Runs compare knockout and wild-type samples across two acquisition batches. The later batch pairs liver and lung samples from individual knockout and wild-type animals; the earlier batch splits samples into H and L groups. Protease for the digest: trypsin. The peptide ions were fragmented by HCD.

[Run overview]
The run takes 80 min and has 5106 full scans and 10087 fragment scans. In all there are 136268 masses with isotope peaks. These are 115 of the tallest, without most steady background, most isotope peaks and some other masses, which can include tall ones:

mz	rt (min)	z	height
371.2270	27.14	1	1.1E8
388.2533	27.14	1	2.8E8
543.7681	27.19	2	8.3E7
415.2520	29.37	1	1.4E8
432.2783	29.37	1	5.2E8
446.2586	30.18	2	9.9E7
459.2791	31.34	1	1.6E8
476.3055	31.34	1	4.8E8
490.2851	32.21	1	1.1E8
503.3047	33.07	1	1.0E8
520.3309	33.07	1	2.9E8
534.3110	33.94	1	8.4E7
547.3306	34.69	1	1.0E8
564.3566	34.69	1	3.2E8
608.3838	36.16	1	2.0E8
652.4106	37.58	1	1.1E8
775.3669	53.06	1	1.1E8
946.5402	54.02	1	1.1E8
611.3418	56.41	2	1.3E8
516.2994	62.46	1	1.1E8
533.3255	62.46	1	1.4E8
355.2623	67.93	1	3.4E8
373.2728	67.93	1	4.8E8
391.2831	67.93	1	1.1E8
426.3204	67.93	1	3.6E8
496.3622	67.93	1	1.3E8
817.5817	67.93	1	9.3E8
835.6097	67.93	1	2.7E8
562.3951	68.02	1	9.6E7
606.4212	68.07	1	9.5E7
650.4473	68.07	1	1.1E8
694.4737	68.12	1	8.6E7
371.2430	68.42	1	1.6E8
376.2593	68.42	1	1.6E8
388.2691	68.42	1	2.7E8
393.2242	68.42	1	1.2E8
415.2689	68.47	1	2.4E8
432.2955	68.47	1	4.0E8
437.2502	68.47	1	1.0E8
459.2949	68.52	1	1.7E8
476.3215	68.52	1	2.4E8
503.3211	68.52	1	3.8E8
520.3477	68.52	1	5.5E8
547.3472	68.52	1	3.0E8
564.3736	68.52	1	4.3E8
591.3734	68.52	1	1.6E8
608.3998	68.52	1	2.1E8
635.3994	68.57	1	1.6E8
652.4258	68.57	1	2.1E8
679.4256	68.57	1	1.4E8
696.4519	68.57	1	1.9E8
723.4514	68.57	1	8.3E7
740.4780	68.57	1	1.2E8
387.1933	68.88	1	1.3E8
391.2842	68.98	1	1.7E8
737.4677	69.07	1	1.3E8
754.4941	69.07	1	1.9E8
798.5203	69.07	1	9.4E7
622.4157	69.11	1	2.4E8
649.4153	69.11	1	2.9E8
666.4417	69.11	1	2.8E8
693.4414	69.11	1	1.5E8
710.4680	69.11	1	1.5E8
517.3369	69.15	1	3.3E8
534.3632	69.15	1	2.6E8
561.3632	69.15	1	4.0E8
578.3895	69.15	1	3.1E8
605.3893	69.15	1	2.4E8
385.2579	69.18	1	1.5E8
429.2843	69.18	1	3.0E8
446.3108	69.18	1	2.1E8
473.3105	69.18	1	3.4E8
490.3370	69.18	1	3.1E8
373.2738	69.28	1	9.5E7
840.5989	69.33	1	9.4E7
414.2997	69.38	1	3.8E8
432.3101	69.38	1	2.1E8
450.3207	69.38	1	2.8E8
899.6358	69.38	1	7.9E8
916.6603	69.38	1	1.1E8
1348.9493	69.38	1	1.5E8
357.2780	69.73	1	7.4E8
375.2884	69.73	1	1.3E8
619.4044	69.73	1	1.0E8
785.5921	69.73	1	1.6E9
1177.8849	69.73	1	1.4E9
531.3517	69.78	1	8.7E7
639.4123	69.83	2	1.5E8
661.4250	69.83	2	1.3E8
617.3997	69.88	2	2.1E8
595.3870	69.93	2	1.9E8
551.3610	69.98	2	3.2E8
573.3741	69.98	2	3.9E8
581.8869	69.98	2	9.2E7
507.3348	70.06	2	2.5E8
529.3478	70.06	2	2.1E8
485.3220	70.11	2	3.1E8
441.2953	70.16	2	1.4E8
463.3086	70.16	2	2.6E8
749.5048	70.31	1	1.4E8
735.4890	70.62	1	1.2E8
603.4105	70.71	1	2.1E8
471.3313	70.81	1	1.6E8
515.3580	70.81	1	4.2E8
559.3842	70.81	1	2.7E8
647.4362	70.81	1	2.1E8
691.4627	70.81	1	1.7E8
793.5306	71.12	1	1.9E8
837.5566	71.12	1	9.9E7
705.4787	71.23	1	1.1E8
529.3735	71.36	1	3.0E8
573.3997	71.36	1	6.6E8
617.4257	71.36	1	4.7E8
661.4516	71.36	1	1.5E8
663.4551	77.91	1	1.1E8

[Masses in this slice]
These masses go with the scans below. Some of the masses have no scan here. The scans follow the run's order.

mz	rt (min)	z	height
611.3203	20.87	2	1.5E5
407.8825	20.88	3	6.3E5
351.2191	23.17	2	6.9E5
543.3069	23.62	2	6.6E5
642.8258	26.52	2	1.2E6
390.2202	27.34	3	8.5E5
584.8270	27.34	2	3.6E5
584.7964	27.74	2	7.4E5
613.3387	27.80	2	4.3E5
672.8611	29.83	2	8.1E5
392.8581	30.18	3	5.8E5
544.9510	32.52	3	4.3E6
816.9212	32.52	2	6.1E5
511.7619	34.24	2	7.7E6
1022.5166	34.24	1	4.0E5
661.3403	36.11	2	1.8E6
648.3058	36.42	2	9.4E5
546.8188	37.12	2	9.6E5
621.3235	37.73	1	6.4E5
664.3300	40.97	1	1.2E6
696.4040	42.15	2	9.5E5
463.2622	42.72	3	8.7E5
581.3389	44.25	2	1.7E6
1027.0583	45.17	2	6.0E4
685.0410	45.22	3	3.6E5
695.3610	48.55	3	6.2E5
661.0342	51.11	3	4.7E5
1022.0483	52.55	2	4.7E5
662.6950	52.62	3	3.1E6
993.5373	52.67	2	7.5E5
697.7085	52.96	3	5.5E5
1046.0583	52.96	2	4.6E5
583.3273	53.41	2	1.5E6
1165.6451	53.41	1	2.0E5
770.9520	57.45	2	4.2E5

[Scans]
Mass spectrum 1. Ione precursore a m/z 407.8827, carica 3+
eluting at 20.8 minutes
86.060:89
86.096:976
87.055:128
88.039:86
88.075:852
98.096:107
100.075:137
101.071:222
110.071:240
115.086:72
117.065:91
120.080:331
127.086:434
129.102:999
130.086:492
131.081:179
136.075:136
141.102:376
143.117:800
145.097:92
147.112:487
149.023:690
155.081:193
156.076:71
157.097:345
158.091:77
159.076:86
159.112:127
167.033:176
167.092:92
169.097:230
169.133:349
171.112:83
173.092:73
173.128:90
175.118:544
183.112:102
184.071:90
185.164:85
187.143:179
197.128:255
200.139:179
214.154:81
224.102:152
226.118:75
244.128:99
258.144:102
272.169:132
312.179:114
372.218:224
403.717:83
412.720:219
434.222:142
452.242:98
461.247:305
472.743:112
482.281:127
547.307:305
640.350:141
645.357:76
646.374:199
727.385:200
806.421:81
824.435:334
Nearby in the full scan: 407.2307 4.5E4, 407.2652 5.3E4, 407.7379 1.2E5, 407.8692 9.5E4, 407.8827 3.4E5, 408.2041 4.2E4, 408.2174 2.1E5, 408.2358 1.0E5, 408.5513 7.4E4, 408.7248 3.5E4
Rank 1: VGSGPPSGTGLHR, 0.99
Annotation: {"175.12": "y1", "312.18": "y2", "482.28": "y4", "640.35": "y6", "727.39": "y7", "824.44": "y8", "412.72": "y8++", "461.25": "y9++", "157.10": "b2", "244.13": "b3", "158.09": "y1-NH3", "806.42": "y8-H2O", "403.72": "y8-H2O++", "452.24": "y9-H2O++", "226.12": "b3-H2O", "129.10": "a2", "86.10": "L/I immonium", "110.07": "H immonium"}

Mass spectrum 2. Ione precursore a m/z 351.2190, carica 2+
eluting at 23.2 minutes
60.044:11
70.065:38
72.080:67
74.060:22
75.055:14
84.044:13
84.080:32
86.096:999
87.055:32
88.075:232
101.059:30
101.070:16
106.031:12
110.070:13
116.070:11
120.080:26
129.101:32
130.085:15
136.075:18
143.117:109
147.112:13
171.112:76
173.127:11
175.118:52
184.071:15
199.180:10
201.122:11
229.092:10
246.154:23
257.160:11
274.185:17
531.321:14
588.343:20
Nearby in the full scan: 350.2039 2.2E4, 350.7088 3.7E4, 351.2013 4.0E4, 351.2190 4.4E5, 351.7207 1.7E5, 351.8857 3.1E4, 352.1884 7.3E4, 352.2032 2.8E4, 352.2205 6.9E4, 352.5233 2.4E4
Rank 1: LGGSIVR, 0.45
Annotation: {"175.12": "y1", "274.19": "y2", "531.32": "y5", "588.34": "y6", "171.11": "b2", "257.16": "y2-NH3", "143.12": "a2", "173.13": "int(SI-CO)", "201.12": "int(SI)", "60.04": "S immonium", "72.08": "V immonium", "86.10": "L/I immonium"}

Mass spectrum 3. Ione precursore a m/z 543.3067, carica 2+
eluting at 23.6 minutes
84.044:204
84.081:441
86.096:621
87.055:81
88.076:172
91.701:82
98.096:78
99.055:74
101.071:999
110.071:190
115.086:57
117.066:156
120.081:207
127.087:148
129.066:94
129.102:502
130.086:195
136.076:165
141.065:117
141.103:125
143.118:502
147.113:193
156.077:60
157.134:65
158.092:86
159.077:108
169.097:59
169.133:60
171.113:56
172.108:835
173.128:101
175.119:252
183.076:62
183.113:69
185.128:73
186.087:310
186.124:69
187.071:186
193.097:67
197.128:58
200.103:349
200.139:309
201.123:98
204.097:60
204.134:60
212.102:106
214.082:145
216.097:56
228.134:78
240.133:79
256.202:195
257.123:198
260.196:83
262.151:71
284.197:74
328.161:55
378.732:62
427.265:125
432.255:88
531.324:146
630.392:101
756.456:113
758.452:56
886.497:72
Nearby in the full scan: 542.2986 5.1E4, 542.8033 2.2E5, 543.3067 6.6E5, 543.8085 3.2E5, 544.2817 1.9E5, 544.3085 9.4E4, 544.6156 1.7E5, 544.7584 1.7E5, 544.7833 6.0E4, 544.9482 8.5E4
Rank 1: (+57.02)-AAGAQVVAVSR, 0.85
Annotation: {"175.12": "y1", "262.15": "y2", "432.26": "y4", "531.32": "y5", "630.39": "y6", "758.45": "y7", "129.07": "b1", "200.10": "b2", "257.12": "b3", "328.16": "b4", "158.09": "y1-NH3", "101.07": "a1", "172.11": "a2", "84.04": "Q-NH3 immonium"}

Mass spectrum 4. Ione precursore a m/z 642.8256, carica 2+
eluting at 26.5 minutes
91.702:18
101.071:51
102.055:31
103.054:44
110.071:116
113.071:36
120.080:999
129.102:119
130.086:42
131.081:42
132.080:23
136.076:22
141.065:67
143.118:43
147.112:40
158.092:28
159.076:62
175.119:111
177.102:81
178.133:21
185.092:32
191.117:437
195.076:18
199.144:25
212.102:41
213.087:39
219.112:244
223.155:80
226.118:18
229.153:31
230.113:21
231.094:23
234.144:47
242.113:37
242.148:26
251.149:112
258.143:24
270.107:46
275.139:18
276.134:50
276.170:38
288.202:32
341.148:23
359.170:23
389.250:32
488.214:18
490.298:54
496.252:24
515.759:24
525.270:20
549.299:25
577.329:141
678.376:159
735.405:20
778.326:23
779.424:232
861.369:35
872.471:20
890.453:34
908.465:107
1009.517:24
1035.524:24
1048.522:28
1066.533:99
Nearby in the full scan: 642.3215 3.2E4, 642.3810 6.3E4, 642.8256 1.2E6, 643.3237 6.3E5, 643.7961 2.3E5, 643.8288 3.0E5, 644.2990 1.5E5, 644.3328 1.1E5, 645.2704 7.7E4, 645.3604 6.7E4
Rank 1: FAGTETTSTTLR, 0.99
Annotation: {"175.12": "y1", "288.20": "y2", "389.25": "y3", "490.30": "y4", "577.33": "y5", "678.38": "y6", "779.42": "y7", "908.47": "y8", "1009.52": "y9", "1066.53": "y10", "219.11": "b2", "276.13": "b3", "158.09": "y1-NH3", "890.45": "y8-H2O", "496.25": "y9-H2O++", "1048.52": "y10-H2O", "359.17": "b4-H2O", "488.21": "b5-H2O", "191.12": "a2", "131.08": "int(GT-CO)", "141.07": "int(GT-H2O)", "159.08": "int(GT)", "212.10": "int(AGT-H2O)", "230.11": "int(AGT)", "102.06": "E immonium", "120.08": "F immonium"}

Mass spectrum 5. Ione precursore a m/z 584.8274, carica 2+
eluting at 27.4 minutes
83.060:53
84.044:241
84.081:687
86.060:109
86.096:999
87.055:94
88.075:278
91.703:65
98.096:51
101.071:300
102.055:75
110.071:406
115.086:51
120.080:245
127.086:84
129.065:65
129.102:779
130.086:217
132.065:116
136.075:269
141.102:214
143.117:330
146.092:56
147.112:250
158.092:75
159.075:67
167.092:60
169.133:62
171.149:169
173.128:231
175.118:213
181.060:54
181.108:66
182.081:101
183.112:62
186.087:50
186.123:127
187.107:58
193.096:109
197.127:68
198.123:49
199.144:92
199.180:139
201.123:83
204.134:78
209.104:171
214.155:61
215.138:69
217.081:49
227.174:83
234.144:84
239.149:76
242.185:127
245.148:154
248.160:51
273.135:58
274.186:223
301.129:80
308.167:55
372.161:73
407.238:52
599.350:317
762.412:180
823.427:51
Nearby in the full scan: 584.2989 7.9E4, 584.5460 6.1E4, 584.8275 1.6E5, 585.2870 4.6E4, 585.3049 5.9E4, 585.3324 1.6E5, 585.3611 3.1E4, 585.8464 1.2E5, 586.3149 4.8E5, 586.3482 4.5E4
Rank 1: VVAHYPVEVR, 0.98
Annotation: {"175.12": "y1", "274.19": "y2", "599.35": "y5", "762.41": "y6", "199.14": "b2", "407.24": "b4", "158.09": "y1-NH3", "171.15": "a2", "242.19": "a3", "84.04": "E-H2O immonium", "102.06": "E immonium", "110.07": "H immonium", "136.08": "Y immonium"}

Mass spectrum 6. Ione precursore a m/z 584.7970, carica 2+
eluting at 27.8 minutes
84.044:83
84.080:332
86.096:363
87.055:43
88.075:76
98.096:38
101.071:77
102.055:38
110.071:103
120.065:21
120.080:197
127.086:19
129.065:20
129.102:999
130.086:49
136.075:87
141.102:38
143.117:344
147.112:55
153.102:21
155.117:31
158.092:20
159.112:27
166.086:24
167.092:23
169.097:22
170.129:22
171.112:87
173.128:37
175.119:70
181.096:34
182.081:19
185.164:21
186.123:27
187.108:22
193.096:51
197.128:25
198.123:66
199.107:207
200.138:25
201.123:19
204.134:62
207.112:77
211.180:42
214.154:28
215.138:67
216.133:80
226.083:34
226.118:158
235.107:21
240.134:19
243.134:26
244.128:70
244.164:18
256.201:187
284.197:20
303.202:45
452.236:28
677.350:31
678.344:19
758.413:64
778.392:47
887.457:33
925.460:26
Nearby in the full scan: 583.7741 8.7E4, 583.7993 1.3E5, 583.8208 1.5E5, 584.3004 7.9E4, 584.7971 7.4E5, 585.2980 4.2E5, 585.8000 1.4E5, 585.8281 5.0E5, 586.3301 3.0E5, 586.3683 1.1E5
Rank 1: (+57.02)-VSFTGSTEVGK, 0.75
Annotation: {"147.11": "y1", "204.13": "y2", "303.20": "y3", "677.35": "y7", "778.39": "y8", "925.46": "y9", "244.13": "b2", "130.09": "y1-NH3", "186.12": "y2-H2O", "187.11": "y2-NH3", "226.12": "b2-H2O", "129.10": "a1", "216.13": "a2", "84.04": "E-H2O immonium", "84.08": "K-NH3 immonium", "102.06": "E immonium", "120.08": "F immonium"}

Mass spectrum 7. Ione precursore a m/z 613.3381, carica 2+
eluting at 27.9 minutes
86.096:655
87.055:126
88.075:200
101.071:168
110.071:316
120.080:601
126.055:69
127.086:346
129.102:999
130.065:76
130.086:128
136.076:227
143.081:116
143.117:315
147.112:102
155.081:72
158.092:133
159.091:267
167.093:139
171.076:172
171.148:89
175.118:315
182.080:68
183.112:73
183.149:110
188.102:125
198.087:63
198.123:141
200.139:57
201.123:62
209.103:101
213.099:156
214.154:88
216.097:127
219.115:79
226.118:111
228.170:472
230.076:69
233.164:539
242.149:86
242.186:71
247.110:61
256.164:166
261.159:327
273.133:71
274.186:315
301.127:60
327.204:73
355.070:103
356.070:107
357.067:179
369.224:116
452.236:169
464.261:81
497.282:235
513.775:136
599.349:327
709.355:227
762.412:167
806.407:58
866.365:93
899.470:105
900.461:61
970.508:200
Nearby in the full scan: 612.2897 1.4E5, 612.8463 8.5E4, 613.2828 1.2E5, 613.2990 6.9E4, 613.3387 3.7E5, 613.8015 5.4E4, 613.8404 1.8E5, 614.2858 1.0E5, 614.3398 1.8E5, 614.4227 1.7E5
Against scan 5, this peptide measures about 57.02 Da heavier. The peaks in common include scan 5's y1, y2, y5 and y6. Shifted by that mass: scan 5's b2 to 256.16, b4 to 464.26.
Rank 1: (+57.02)-VVAHYPVEVR, 0.65
Annotation: {"175.12": "y1", "274.19": "y2", "599.35": "y5", "762.41": "y6", "899.47": "y7", "970.51": "y8", "256.16": "b2", "327.20": "b3", "464.26": "b4", "158.09": "y1-NH3", "129.10": "a1", "228.17": "a2", "110.07": "H immonium", "136.08": "Y immonium"}

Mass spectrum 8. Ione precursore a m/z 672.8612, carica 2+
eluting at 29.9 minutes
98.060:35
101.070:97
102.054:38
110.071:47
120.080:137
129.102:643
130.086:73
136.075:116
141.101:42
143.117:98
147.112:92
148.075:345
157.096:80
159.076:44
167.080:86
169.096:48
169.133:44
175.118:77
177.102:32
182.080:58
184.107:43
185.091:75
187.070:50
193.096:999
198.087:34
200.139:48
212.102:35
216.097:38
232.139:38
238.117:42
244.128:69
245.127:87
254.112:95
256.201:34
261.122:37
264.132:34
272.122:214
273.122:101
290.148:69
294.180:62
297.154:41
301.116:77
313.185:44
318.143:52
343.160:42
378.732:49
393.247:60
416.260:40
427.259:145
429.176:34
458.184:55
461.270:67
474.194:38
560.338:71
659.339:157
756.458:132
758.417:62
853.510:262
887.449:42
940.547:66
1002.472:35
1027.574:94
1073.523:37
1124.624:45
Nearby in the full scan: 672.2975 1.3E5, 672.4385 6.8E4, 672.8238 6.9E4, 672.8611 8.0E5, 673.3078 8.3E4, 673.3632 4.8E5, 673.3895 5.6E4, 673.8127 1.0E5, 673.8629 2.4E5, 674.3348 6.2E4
Rank 1: GYPSSPPVVNTVK, 0.99
Annotation: {"147.11": "y1", "461.27": "y4", "560.34": "y5", "756.46": "y7", "378.73": "y7++", "853.51": "y8", "427.26": "y8++", "940.55": "y9", "1027.57": "y10", "1124.62": "y11", "318.14": "b3", "129.10": "y1-H2O", "130.09": "y1-NH3", "474.19": "b5-H2O", "193.10": "a2", "290.15": "a3", "254.11": "int(PSS-H2O)", "272.12": "int(PSS)", "294.18": "int(PPV)", "313.19": "int(VVN)", "393.25": "int(PPVV)", "136.08": "Y immonium"}

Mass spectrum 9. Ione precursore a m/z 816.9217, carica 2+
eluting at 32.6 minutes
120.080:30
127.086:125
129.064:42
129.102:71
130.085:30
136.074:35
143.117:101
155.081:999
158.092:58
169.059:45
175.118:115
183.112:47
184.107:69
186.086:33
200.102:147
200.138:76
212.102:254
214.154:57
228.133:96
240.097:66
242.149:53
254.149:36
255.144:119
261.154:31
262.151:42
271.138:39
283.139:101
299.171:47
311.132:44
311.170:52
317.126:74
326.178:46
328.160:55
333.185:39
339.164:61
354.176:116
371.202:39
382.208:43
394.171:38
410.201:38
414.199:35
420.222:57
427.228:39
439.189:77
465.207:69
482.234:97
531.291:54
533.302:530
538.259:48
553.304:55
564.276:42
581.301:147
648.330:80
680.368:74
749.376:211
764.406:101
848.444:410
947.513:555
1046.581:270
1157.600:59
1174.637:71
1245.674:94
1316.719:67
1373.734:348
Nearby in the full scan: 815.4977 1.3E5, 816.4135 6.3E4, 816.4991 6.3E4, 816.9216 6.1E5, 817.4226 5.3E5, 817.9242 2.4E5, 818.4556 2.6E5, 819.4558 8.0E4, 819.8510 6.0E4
Rank 1: (+57.02)-AMGAAQVVVTDLSASR, 0.85
Annotation: {"175.12": "y1", "262.15": "y2", "333.19": "y3", "420.22": "y4", "533.30": "y5", "648.33": "y6", "749.38": "y7", "848.44": "y8", "947.51": "y9", "1046.58": "y10", "1174.64": "y11", "1245.67": "y12", "1316.72": "y13", "1373.73": "y14", "129.06": "b1", "317.13": "b3", "158.09": "y1-NH3", "200.10": "int(AQ)", "200.14": "int(QV-CO)", "228.13": "int(QV)", "271.14": "int(AAQ)", "299.17": "int(AQV)", "328.16": "int(GAAQ)"}

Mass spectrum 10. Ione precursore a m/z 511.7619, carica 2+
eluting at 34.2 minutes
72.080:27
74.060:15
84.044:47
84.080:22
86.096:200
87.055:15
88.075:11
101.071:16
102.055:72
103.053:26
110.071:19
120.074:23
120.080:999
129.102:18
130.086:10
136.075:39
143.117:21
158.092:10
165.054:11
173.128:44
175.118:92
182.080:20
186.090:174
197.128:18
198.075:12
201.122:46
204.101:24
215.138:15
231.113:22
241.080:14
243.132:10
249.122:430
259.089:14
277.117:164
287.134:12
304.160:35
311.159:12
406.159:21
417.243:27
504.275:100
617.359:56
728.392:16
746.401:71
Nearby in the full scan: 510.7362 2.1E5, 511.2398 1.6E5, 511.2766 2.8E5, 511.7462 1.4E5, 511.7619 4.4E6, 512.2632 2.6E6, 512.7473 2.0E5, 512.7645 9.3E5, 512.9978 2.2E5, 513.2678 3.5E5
Rank 1: FEELSLER, 0.99
Annotation: {"175.12": "y1", "304.16": "y2", "417.24": "y3", "504.28": "y4", "617.36": "y5", "746.40": "y6", "277.12": "b2", "406.16": "b3", "158.09": "y1-NH3", "287.13": "y2-NH3", "728.39": "y6-H2O", "249.12": "a2", "173.13": "int(LS-CO)", "201.12": "int(LS)", "215.14": "int(EL-CO)", "241.08": "int(EE-H2O)", "243.13": "int(EL)", "259.09": "int(EE)", "84.04": "E-H2O immonium", "86.10": "L/I immonium", "102.06": "E immonium", "120.08": "F immonium"}

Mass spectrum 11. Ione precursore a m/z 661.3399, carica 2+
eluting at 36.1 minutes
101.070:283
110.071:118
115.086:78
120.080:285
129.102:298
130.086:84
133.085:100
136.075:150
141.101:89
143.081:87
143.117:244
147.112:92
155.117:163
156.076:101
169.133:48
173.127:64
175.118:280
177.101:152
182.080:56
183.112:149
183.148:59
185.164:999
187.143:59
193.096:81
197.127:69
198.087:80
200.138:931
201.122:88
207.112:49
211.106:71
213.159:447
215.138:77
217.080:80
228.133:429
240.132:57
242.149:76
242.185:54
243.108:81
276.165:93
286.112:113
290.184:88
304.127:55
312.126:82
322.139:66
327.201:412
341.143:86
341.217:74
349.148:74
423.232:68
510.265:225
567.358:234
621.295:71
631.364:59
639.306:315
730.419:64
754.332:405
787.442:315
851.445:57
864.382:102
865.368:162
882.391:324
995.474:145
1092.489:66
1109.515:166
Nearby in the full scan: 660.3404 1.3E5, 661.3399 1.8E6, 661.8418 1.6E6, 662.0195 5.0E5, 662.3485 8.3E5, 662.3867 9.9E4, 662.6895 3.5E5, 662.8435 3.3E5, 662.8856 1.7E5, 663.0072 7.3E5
Rank 1: VLNLQDESFTR, 0.99
Annotation: {"175.12": "y1", "276.17": "y2", "423.23": "y3", "510.27": "y4", "639.31": "y5", "754.33": "y6", "882.39": "y7", "995.47": "y8", "1109.52": "y9", "213.16": "b2", "327.20": "b3", "621.30": "y5-H2O", "864.38": "y7-H2O", "865.37": "y7-NH3", "1092.49": "y9-NH3", "185.16": "a2", "200.14": "int(LN-CO)", "217.08": "int(ES)", "228.13": "int(LN)", "242.15": "int(LQ)", "341.22": "int(LNL)", "101.07": "Q immonium", "120.08": "F immonium"}

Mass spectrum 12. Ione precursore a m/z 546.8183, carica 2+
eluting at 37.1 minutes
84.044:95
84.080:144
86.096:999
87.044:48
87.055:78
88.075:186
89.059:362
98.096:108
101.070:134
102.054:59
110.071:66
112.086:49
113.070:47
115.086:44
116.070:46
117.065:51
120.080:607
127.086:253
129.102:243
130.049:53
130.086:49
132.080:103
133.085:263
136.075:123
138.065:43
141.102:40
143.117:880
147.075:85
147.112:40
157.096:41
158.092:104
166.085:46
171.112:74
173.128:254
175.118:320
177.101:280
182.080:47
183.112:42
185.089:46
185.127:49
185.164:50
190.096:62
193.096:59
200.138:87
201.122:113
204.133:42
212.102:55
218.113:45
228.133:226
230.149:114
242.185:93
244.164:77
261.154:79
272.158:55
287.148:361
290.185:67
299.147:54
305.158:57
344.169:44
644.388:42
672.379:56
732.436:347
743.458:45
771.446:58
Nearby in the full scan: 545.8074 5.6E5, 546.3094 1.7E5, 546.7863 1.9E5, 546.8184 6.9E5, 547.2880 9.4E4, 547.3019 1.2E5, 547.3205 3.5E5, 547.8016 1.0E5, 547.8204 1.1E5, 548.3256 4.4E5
Rank 1: (+57.02)-FRPTLVFR, 0.45
Annotation: {"175.12": "y1", "732.44": "y6", "672.38": "b5", "771.45": "b6", "158.09": "y1-NH3", "305.16": "y2-NH3", "344.17": "b2-NH3", "177.10": "a1", "644.39": "a5", "743.46": "a6", "86.10": "L/I immonium", "112.09": "R-NH3 immonium", "120.08": "F immonium"}

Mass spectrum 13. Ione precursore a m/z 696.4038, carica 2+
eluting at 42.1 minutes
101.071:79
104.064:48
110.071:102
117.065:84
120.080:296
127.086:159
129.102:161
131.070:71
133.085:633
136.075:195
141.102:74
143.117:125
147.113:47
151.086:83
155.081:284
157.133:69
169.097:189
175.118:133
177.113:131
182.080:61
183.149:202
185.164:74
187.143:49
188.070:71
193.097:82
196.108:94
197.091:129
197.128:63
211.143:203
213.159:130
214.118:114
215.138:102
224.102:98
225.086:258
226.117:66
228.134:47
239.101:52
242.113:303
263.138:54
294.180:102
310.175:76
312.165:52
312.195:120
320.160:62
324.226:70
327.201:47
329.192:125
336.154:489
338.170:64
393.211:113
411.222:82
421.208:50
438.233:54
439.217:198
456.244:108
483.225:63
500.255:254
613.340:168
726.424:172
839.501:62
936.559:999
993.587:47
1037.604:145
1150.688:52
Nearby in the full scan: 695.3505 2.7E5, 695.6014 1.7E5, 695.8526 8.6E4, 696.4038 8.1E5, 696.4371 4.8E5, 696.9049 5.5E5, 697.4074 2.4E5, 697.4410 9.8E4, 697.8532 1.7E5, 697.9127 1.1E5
Rank 1: (+57.02)-SPLTPILLGNPGR, 0.65
Annotation: {"175.12": "y1", "329.19": "y3", "500.26": "y5", "613.34": "y6", "726.42": "y7", "839.50": "y8", "936.56": "y9", "1037.60": "y10", "1150.69": "y11", "242.11": "b2", "456.24": "b4", "312.17": "y3-NH3", "483.23": "y5-NH3", "224.10": "b2-H2O", "438.23": "b4-H2O", "117.07": "a1", "214.12": "a2", "327.20": "a3", "324.23": "int(PIL)"}

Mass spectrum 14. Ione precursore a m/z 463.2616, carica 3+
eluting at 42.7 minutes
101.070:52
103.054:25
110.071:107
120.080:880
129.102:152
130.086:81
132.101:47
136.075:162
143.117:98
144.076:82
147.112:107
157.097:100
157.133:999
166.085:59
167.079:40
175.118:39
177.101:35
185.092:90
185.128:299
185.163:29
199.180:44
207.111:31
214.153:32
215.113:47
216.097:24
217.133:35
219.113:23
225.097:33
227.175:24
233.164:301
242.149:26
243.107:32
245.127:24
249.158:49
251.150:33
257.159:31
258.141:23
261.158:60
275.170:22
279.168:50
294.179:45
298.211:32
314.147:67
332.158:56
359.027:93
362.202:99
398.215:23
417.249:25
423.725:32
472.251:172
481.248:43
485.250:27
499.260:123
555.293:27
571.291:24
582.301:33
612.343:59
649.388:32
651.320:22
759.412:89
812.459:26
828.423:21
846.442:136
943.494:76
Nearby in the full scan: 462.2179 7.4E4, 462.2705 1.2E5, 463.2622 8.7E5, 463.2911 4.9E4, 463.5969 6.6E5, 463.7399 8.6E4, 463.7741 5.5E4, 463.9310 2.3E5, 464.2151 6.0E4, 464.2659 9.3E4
Rank 1: AILFPSFIHSQK, 0.50; alternatively ALLFPSFIHSQK, 0.50
These differ only by I and L, which have the same mass.
Annotation, assuming the first: {"147.11": "y1", "275.17": "y2", "362.20": "y3", "499.26": "y4", "612.34": "y5", "759.41": "y6", "846.44": "y7", "423.73": "y7++", "943.49": "y8", "472.25": "y8++", "185.13": "b2", "298.21": "b3", "129.10": "y1-H2O", "130.09": "y1-NH3", "257.16": "y2-H2O", "258.14": "y2-NH3", "481.25": "y4-H2O", "157.13": "a2", "157.10": "int(PS-CO)", "167.08": "int(PS-H2O)", "185.09": "int(PS)", "199.18": "int(IL-CO)", "216.10": "int(SQ)", "217.13": "int(FP-CO)", "225.10": "int(HS)", "227.18": "int(IL)", "233.16": "int(LF-CO)", "245.13": "int(FP)", "251.15": "int(IH)", "261.16": "int(LF)", "314.15": "int(FPS-H2O)", "332.16": "int(FPS)", "398.22": "int(FIH)", "485.25": "int(SFIH)", "582.30": "int(PSFIH)", "101.07": "Q immonium", "110.07": "H immonium", "120.08": "F immonium"}

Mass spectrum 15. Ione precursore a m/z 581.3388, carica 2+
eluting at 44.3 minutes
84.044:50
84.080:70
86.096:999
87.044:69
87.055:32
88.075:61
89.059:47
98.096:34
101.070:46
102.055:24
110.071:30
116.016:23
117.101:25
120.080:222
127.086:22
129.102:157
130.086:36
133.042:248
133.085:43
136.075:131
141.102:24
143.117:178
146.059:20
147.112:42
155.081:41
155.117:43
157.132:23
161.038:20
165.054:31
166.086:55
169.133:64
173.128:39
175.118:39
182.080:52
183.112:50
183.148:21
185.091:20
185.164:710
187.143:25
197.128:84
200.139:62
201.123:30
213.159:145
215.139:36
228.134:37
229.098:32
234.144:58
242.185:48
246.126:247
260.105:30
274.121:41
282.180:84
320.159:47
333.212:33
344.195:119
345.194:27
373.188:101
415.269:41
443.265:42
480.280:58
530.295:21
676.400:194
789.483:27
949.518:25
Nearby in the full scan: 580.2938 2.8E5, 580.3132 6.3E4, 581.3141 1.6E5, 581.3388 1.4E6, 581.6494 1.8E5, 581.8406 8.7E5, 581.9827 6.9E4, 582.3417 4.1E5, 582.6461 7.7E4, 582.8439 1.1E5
Rank 1: LVC(+57.02)LPVFVSK, 0.99
Annotation: {"147.11": "y1", "234.14": "y2", "333.21": "y3", "480.28": "y4", "676.40": "y6", "789.48": "y7", "949.52": "y8", "213.16": "b2", "373.19": "b3", "129.10": "y1-H2O", "130.09": "y1-NH3", "185.16": "a2", "345.19": "a3", "169.13": "int(PV-CO)", "197.13": "int(PV)", "246.13": "int(C(+57.02)L-CO)", "260.11": "int(VC(+57.02))", "274.12": "int(C(+57.02)L)", "344.20": "int(PVF)", "443.27": "int(PVFV)", "530.30": "int(PVFVS)", "84.08": "K-NH3 immonium", "86.10": "L/I immonium", "120.08": "F immonium", "133.04": "C(cam) immonium"}

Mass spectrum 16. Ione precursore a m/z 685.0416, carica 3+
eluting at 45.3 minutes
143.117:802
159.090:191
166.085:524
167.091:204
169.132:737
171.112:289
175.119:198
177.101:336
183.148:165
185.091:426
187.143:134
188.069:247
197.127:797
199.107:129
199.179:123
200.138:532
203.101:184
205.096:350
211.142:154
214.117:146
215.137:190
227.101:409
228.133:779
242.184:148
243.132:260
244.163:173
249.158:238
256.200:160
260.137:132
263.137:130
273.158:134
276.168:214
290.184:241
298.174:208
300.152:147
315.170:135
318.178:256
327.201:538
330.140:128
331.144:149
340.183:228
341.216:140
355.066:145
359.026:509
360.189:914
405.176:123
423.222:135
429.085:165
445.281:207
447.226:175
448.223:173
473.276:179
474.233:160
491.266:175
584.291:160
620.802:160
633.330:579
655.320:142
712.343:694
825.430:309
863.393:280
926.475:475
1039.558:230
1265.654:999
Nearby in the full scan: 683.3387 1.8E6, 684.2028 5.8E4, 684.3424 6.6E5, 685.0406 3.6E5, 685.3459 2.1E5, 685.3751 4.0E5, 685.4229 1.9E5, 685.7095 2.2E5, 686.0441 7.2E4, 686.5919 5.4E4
Rank 1: TTIPVYLPEITIGAHQGSR, 0.99
Annotation: {"175.12": "y1", "447.23": "y4", "584.29": "y5", "655.32": "y6", "712.34": "y7", "825.43": "y8", "926.48": "y9", "1039.56": "y10", "1265.65": "y12", "633.33": "y12++", "203.10": "b2", "185.09": "b2-H2O", "298.17": "b3-H2O", "340.18": "int(LPE)", "360.19": "int(PVY)", "473.28": "int(IPVY)"}

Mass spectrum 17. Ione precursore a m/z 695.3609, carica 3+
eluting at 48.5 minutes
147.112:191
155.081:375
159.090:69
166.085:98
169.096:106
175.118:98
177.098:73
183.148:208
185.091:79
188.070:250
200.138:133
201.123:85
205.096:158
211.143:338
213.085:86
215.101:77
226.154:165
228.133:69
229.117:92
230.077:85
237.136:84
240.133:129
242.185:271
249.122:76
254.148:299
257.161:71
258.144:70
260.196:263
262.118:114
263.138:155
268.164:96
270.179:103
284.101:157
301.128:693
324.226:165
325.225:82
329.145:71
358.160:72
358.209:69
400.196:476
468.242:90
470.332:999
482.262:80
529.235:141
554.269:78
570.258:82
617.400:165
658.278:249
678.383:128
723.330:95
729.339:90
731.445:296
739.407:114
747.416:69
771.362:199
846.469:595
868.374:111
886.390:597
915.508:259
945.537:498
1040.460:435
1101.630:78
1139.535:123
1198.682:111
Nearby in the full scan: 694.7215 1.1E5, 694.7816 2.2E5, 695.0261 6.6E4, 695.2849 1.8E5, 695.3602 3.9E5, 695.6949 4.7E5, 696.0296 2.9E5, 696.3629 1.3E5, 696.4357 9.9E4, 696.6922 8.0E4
Rank 1: YHVEELDPGVVDNFPLLK, 0.99
Annotation: {"147.11": "y1", "260.20": "y2", "470.33": "y4", "617.40": "y5", "731.45": "y6", "846.47": "y7", "945.54": "y8", "1101.63": "y10", "1198.68": "y11", "301.13": "b2", "400.20": "b3", "529.24": "b4", "658.28": "b5", "771.36": "b6", "886.39": "b7", "1040.46": "b9", "1139.54": "b10", "242.19": "y2-H2O", "868.37": "b7-H2O", "155.08": "int(PG)", "183.15": "int(PL-CO)", "185.09": "int(DP-CO)", "201.12": "int(VE-CO)", "211.14": "int(PL)", "213.09": "int(DP)", "215.10": "int(VD)", "229.12": "int(VE)", "230.08": "int(DN)", "237.14": "int(HV)", "254.15": "int(PGV)", "262.12": "int(NF)", "324.23": "int(PLL)", "329.15": "int(VDN)", "358.16": "int(VEE)", "358.21": "int(FPL)", "468.24": "int(PGVVD)"}

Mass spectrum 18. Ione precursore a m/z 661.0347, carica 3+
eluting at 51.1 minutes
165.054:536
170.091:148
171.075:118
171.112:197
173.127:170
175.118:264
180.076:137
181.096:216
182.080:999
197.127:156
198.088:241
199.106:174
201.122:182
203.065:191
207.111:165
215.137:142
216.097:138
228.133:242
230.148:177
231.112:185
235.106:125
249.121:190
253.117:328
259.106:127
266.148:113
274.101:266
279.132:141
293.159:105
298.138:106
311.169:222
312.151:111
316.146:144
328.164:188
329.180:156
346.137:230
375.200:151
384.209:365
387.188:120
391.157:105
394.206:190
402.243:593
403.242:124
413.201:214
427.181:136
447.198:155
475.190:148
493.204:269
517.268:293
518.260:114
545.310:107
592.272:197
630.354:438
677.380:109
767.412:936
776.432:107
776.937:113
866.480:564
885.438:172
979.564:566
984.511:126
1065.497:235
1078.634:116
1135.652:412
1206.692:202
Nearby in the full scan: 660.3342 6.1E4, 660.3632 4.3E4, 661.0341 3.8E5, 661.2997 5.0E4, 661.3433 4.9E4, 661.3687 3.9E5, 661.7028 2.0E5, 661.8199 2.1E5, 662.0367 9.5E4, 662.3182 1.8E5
Rank 1: QSLTPTFAGVLVHIDNLR, 0.99
Annotation: {"175.12": "y1", "402.24": "y3", "517.27": "y4", "630.35": "y5", "767.41": "y6", "384.21": "y6++", "866.48": "y7", "979.56": "y8", "1078.63": "y9", "1135.65": "y10", "1206.69": "y11", "677.38": "y12++", "776.43": "y14++", "216.10": "b2", "329.18": "b3", "375.20": "y6-H2O++", "198.09": "b2-H2O", "311.17": "b3-H2O", "312.15": "b3-NH3", "413.20": "b4-NH3", "885.44": "b9-H2O", "984.51": "b10-H2O", "171.11": "int(TP-CO)", "173.13": "int(SL-CO)", "181.10": "int(TP-H2O)", "197.13": "int(LT-H2O)", "199.11": "int(TP)", "201.12": "int(SL)", "215.14": "int(LT)", "228.13": "int(NL)", "231.11": "int(TF-H2O)", "249.12": "int(TF)", "776.94": "y14++ M+1"}

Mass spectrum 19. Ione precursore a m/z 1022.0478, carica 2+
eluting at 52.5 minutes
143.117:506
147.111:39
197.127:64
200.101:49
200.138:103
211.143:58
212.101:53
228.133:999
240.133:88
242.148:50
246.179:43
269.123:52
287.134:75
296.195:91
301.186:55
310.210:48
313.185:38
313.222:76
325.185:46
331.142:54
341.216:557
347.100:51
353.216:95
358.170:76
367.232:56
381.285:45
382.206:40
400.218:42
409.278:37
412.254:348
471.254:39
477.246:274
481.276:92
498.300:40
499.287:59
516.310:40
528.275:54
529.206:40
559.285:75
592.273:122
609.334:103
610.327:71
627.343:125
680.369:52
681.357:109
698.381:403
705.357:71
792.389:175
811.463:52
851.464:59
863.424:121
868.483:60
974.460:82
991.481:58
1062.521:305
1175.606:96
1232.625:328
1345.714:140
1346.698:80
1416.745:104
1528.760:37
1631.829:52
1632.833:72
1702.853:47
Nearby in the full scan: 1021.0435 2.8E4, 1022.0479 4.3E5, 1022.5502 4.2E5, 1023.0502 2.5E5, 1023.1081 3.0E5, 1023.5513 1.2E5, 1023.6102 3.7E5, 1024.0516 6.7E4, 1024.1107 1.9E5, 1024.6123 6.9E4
Rank 1: (+57.02)-IGIASQALGIAQASLDC(+57.02)AVK, 0.75
Annotation: {"147.11": "y1", "246.18": "y2", "477.25": "y4", "592.27": "y5", "705.36": "y6", "792.39": "y7", "863.42": "y8", "991.48": "y9", "1062.52": "y10", "1175.61": "y11", "1232.63": "y12", "1345.71": "y13", "1416.75": "y14", "1631.83": "y16", "228.13": "b2", "341.22": "b3", "412.25": "b4", "499.29": "b5", "627.34": "b6", "698.38": "b7", "811.46": "b8", "868.48": "b9", "974.46": "y9-NH3", "481.28": "b5-H2O", "609.33": "b6-H2O", "680.37": "b7-H2O", "681.36": "b7-NH3", "851.46": "b9-NH3", "143.12": "a1", "200.14": "a2", "313.22": "a3", "200.10": "int(QA)", "242.15": "int(GIA)", "269.12": "int(ASQ-H2O)", "287.13": "int(ASQ)", "313.19": "int(QAL)", "331.14": "int(C(+57.02)AV)", "347.10": "int(DC(+57.02)A)", "358.17": "int(ASQA)", "400.22": "int(IASQ)", "1632.83": "y16 M+1"}

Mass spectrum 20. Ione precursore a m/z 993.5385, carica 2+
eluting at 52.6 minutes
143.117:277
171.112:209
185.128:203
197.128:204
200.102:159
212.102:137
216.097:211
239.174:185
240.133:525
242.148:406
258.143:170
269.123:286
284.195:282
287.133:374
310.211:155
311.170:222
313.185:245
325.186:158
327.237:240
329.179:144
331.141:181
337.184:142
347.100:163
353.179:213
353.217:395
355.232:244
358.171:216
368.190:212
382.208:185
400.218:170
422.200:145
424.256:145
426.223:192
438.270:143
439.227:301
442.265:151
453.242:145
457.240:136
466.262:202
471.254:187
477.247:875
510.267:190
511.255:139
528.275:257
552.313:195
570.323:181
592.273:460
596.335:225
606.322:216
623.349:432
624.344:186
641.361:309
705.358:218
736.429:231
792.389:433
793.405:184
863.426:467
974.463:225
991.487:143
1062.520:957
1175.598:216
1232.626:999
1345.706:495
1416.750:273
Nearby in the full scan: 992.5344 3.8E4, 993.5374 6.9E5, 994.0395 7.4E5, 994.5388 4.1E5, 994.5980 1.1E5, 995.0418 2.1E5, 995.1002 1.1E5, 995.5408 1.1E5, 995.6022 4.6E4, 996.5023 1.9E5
Rank 1: IGIASQALGIAQASLDC(+57.02)AVK, 0.99
Annotation: {"477.25": "y4", "592.27": "y5", "705.36": "y6", "792.39": "y7", "863.43": "y8", "991.49": "y9", "1062.52": "y10", "1175.60": "y11", "1232.63": "y12", "1345.71": "y13", "1416.75": "y14", "171.11": "b2", "284.20": "b3", "355.23": "b4", "442.27": "b5", "570.32": "b6", "641.36": "b7", "974.46": "y9-NH3", "424.26": "b5-H2O", "552.31": "b6-H2O", "623.35": "b7-H2O", "736.43": "b8-H2O", "143.12": "a2", "327.24": "a4", "185.13": "int(IA)", "200.10": "int(QA)", "216.10": "int(SQ)", "242.15": "int(GIA)", "269.12": "int(ASQ-H2O)", "287.13": "int(ASQ)", "313.19": "int(QAL)", "329.18": "int(GIAS)", "331.14": "int(C(+57.02)AV)", "347.10": "int(DC(+57.02)A)", "358.17": "int(ASQA)", "400.22": "int(IASQ)"}

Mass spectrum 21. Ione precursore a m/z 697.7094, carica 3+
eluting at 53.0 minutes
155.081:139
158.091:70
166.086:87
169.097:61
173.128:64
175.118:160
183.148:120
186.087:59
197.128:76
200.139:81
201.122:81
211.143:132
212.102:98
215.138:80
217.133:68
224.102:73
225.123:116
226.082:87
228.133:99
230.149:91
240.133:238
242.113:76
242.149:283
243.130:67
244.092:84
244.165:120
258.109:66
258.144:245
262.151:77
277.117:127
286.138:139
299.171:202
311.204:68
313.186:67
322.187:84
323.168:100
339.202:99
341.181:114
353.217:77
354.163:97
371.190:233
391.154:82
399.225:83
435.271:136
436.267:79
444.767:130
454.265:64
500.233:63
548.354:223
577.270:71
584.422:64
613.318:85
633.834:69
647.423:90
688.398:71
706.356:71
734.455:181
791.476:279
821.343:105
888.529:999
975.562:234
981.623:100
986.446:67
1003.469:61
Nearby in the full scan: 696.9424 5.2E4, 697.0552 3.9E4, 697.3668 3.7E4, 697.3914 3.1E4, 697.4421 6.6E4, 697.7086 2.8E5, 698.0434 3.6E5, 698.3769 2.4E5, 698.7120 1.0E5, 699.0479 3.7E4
Rank 1: IQEIEFENLSPGSVIIFR, 0.99
Annotation: {"175.12": "y1", "322.19": "y2", "435.27": "y3", "548.35": "y4", "647.42": "y5", "734.46": "y6", "791.48": "y7", "888.53": "y8", "444.77": "y8++", "975.56": "y9", "242.15": "b2", "371.19": "b3", "613.32": "b5", "1003.47": "b8", "158.09": "y1-NH3", "225.12": "b2-NH3", "354.16": "b3-NH3", "986.45": "b8-NH3", "155.08": "int(PG)", "173.13": "int(LS-CO)", "200.14": "int(NL-CO)", "201.12": "int(LS)", "224.10": "int(SPG-H2O)", "226.08": "int(EN-H2O)", "228.13": "int(NL)", "242.11": "int(SPG)", "244.09": "int(EN)", "258.11": "int(QE)", "277.12": "int(EF)", "341.18": "int(PGSV)", "454.27": "int(PGSVI)", "500.23": "int(QEIE)"}

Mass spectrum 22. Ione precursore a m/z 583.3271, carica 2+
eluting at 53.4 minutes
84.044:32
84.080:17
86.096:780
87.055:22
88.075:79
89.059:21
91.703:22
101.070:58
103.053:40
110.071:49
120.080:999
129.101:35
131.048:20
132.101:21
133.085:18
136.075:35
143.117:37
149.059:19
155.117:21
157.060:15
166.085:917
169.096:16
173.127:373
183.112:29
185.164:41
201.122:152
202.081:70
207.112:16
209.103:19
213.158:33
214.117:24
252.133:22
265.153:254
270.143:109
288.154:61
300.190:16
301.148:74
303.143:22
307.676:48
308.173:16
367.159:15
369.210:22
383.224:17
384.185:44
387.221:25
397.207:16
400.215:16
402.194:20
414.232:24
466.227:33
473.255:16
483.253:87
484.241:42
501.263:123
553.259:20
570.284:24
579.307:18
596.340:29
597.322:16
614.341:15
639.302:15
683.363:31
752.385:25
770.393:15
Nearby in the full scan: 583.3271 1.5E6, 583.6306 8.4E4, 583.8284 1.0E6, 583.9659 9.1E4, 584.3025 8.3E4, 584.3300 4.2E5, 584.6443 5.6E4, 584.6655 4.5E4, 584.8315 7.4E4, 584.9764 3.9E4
Rank 1: TVSNVISSIVF, 0.99
Annotation: {"166.09": "y1", "265.15": "y2", "201.12": "b2", "288.15": "b3", "402.19": "b4", "501.26": "b5", "614.34": "b6", "183.11": "b2-H2O", "270.14": "b3-H2O", "384.19": "b4-H2O", "483.25": "b5-H2O", "484.24": "b5-NH3", "596.34": "b6-H2O", "597.32": "b6-NH3", "683.36": "b7-H2O", "770.39": "b8-H2O", "173.13": "a2", "185.16": "int(VI-CO)", "202.08": "int(SN)", "213.16": "int(VI)", "214.12": "int(NV)", "300.19": "int(VIS)", "301.15": "int(VSN)", "387.22": "int(VISS)", "400.22": "int(VSNV)", "414.23": "int(SNVI)", "86.10": "L/I immonium", "87.06": "N immonium", "120.08": "F immonium"}

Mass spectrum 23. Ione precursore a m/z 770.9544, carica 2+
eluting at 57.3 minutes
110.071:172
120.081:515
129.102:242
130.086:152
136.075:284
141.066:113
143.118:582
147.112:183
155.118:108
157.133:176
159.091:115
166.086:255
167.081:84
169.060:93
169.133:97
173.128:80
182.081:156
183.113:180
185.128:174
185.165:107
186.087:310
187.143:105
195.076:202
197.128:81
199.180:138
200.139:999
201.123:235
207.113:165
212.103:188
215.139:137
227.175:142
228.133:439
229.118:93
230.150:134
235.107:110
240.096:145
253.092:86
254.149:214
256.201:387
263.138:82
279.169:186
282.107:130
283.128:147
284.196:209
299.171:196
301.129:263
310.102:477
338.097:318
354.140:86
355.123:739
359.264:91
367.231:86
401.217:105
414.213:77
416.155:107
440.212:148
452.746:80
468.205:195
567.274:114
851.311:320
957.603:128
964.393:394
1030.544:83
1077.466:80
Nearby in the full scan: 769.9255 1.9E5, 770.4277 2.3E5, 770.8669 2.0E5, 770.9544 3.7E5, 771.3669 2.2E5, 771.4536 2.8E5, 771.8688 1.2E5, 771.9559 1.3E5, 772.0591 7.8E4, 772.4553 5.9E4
Rank 1: unknown

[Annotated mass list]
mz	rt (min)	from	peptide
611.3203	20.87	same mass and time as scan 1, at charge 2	VGSGPPSGTGLHR
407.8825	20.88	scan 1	VGSGPPSGTGLHR
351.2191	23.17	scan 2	LGGSIVR (only a guess)
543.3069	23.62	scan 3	(+57.02)-AAGAQVVAVSR
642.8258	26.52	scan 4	FAGTETTSTTLR
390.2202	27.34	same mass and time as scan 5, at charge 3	VVAHYPVEVR
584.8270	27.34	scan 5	VVAHYPVEVR
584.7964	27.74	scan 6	(+57.02)-VSFTGSTEVGK (uncertain)
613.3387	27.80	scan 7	(+57.02)-VVAHYPVEVR (uncertain)
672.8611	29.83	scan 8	GYPSSPPVVNTVK
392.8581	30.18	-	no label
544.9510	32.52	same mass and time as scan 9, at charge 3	(+57.02)-AMGAAQVVVTDLSASR
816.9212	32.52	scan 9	(+57.02)-AMGAAQVVVTDLSASR
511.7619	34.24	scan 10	FEELSLER
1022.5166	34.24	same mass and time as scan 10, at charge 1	FEELSLER
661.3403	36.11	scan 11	VLNLQDESFTR
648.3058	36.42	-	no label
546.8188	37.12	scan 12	(+57.02)-FRPTLVFR (only a guess)
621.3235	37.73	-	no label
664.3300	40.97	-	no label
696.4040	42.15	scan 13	(+57.02)-SPLTPILLGNPGR (uncertain)
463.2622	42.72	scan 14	AILFPSFIHSQK (I or L uncertain)
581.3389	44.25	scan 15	LVC(+57.02)LPVFVSK
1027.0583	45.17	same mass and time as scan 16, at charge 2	TTIPVYLPEITIGAHQGSR
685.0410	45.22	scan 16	TTIPVYLPEITIGAHQGSR
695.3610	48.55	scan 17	YHVEELDPGVVDNFPLLK
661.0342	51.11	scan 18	QSLTPTFAGVLVHIDNLR
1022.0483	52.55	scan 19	(+57.02)-IGIASQALGIAQASLDC(+57.02)AVK (uncertain)
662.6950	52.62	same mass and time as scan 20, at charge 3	IGIASQALGIAQASLDC(+57.02)AVK
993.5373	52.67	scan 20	IGIASQALGIAQASLDC(+57.02)AVK
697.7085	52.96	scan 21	IQEIEFENLSPGSVIIFR
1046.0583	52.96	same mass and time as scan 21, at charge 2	IQEIEFENLSPGSVIIFR
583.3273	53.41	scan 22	TVSNVISSIVF
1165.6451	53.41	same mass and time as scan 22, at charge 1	TVSNVISSIVF
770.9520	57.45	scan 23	no label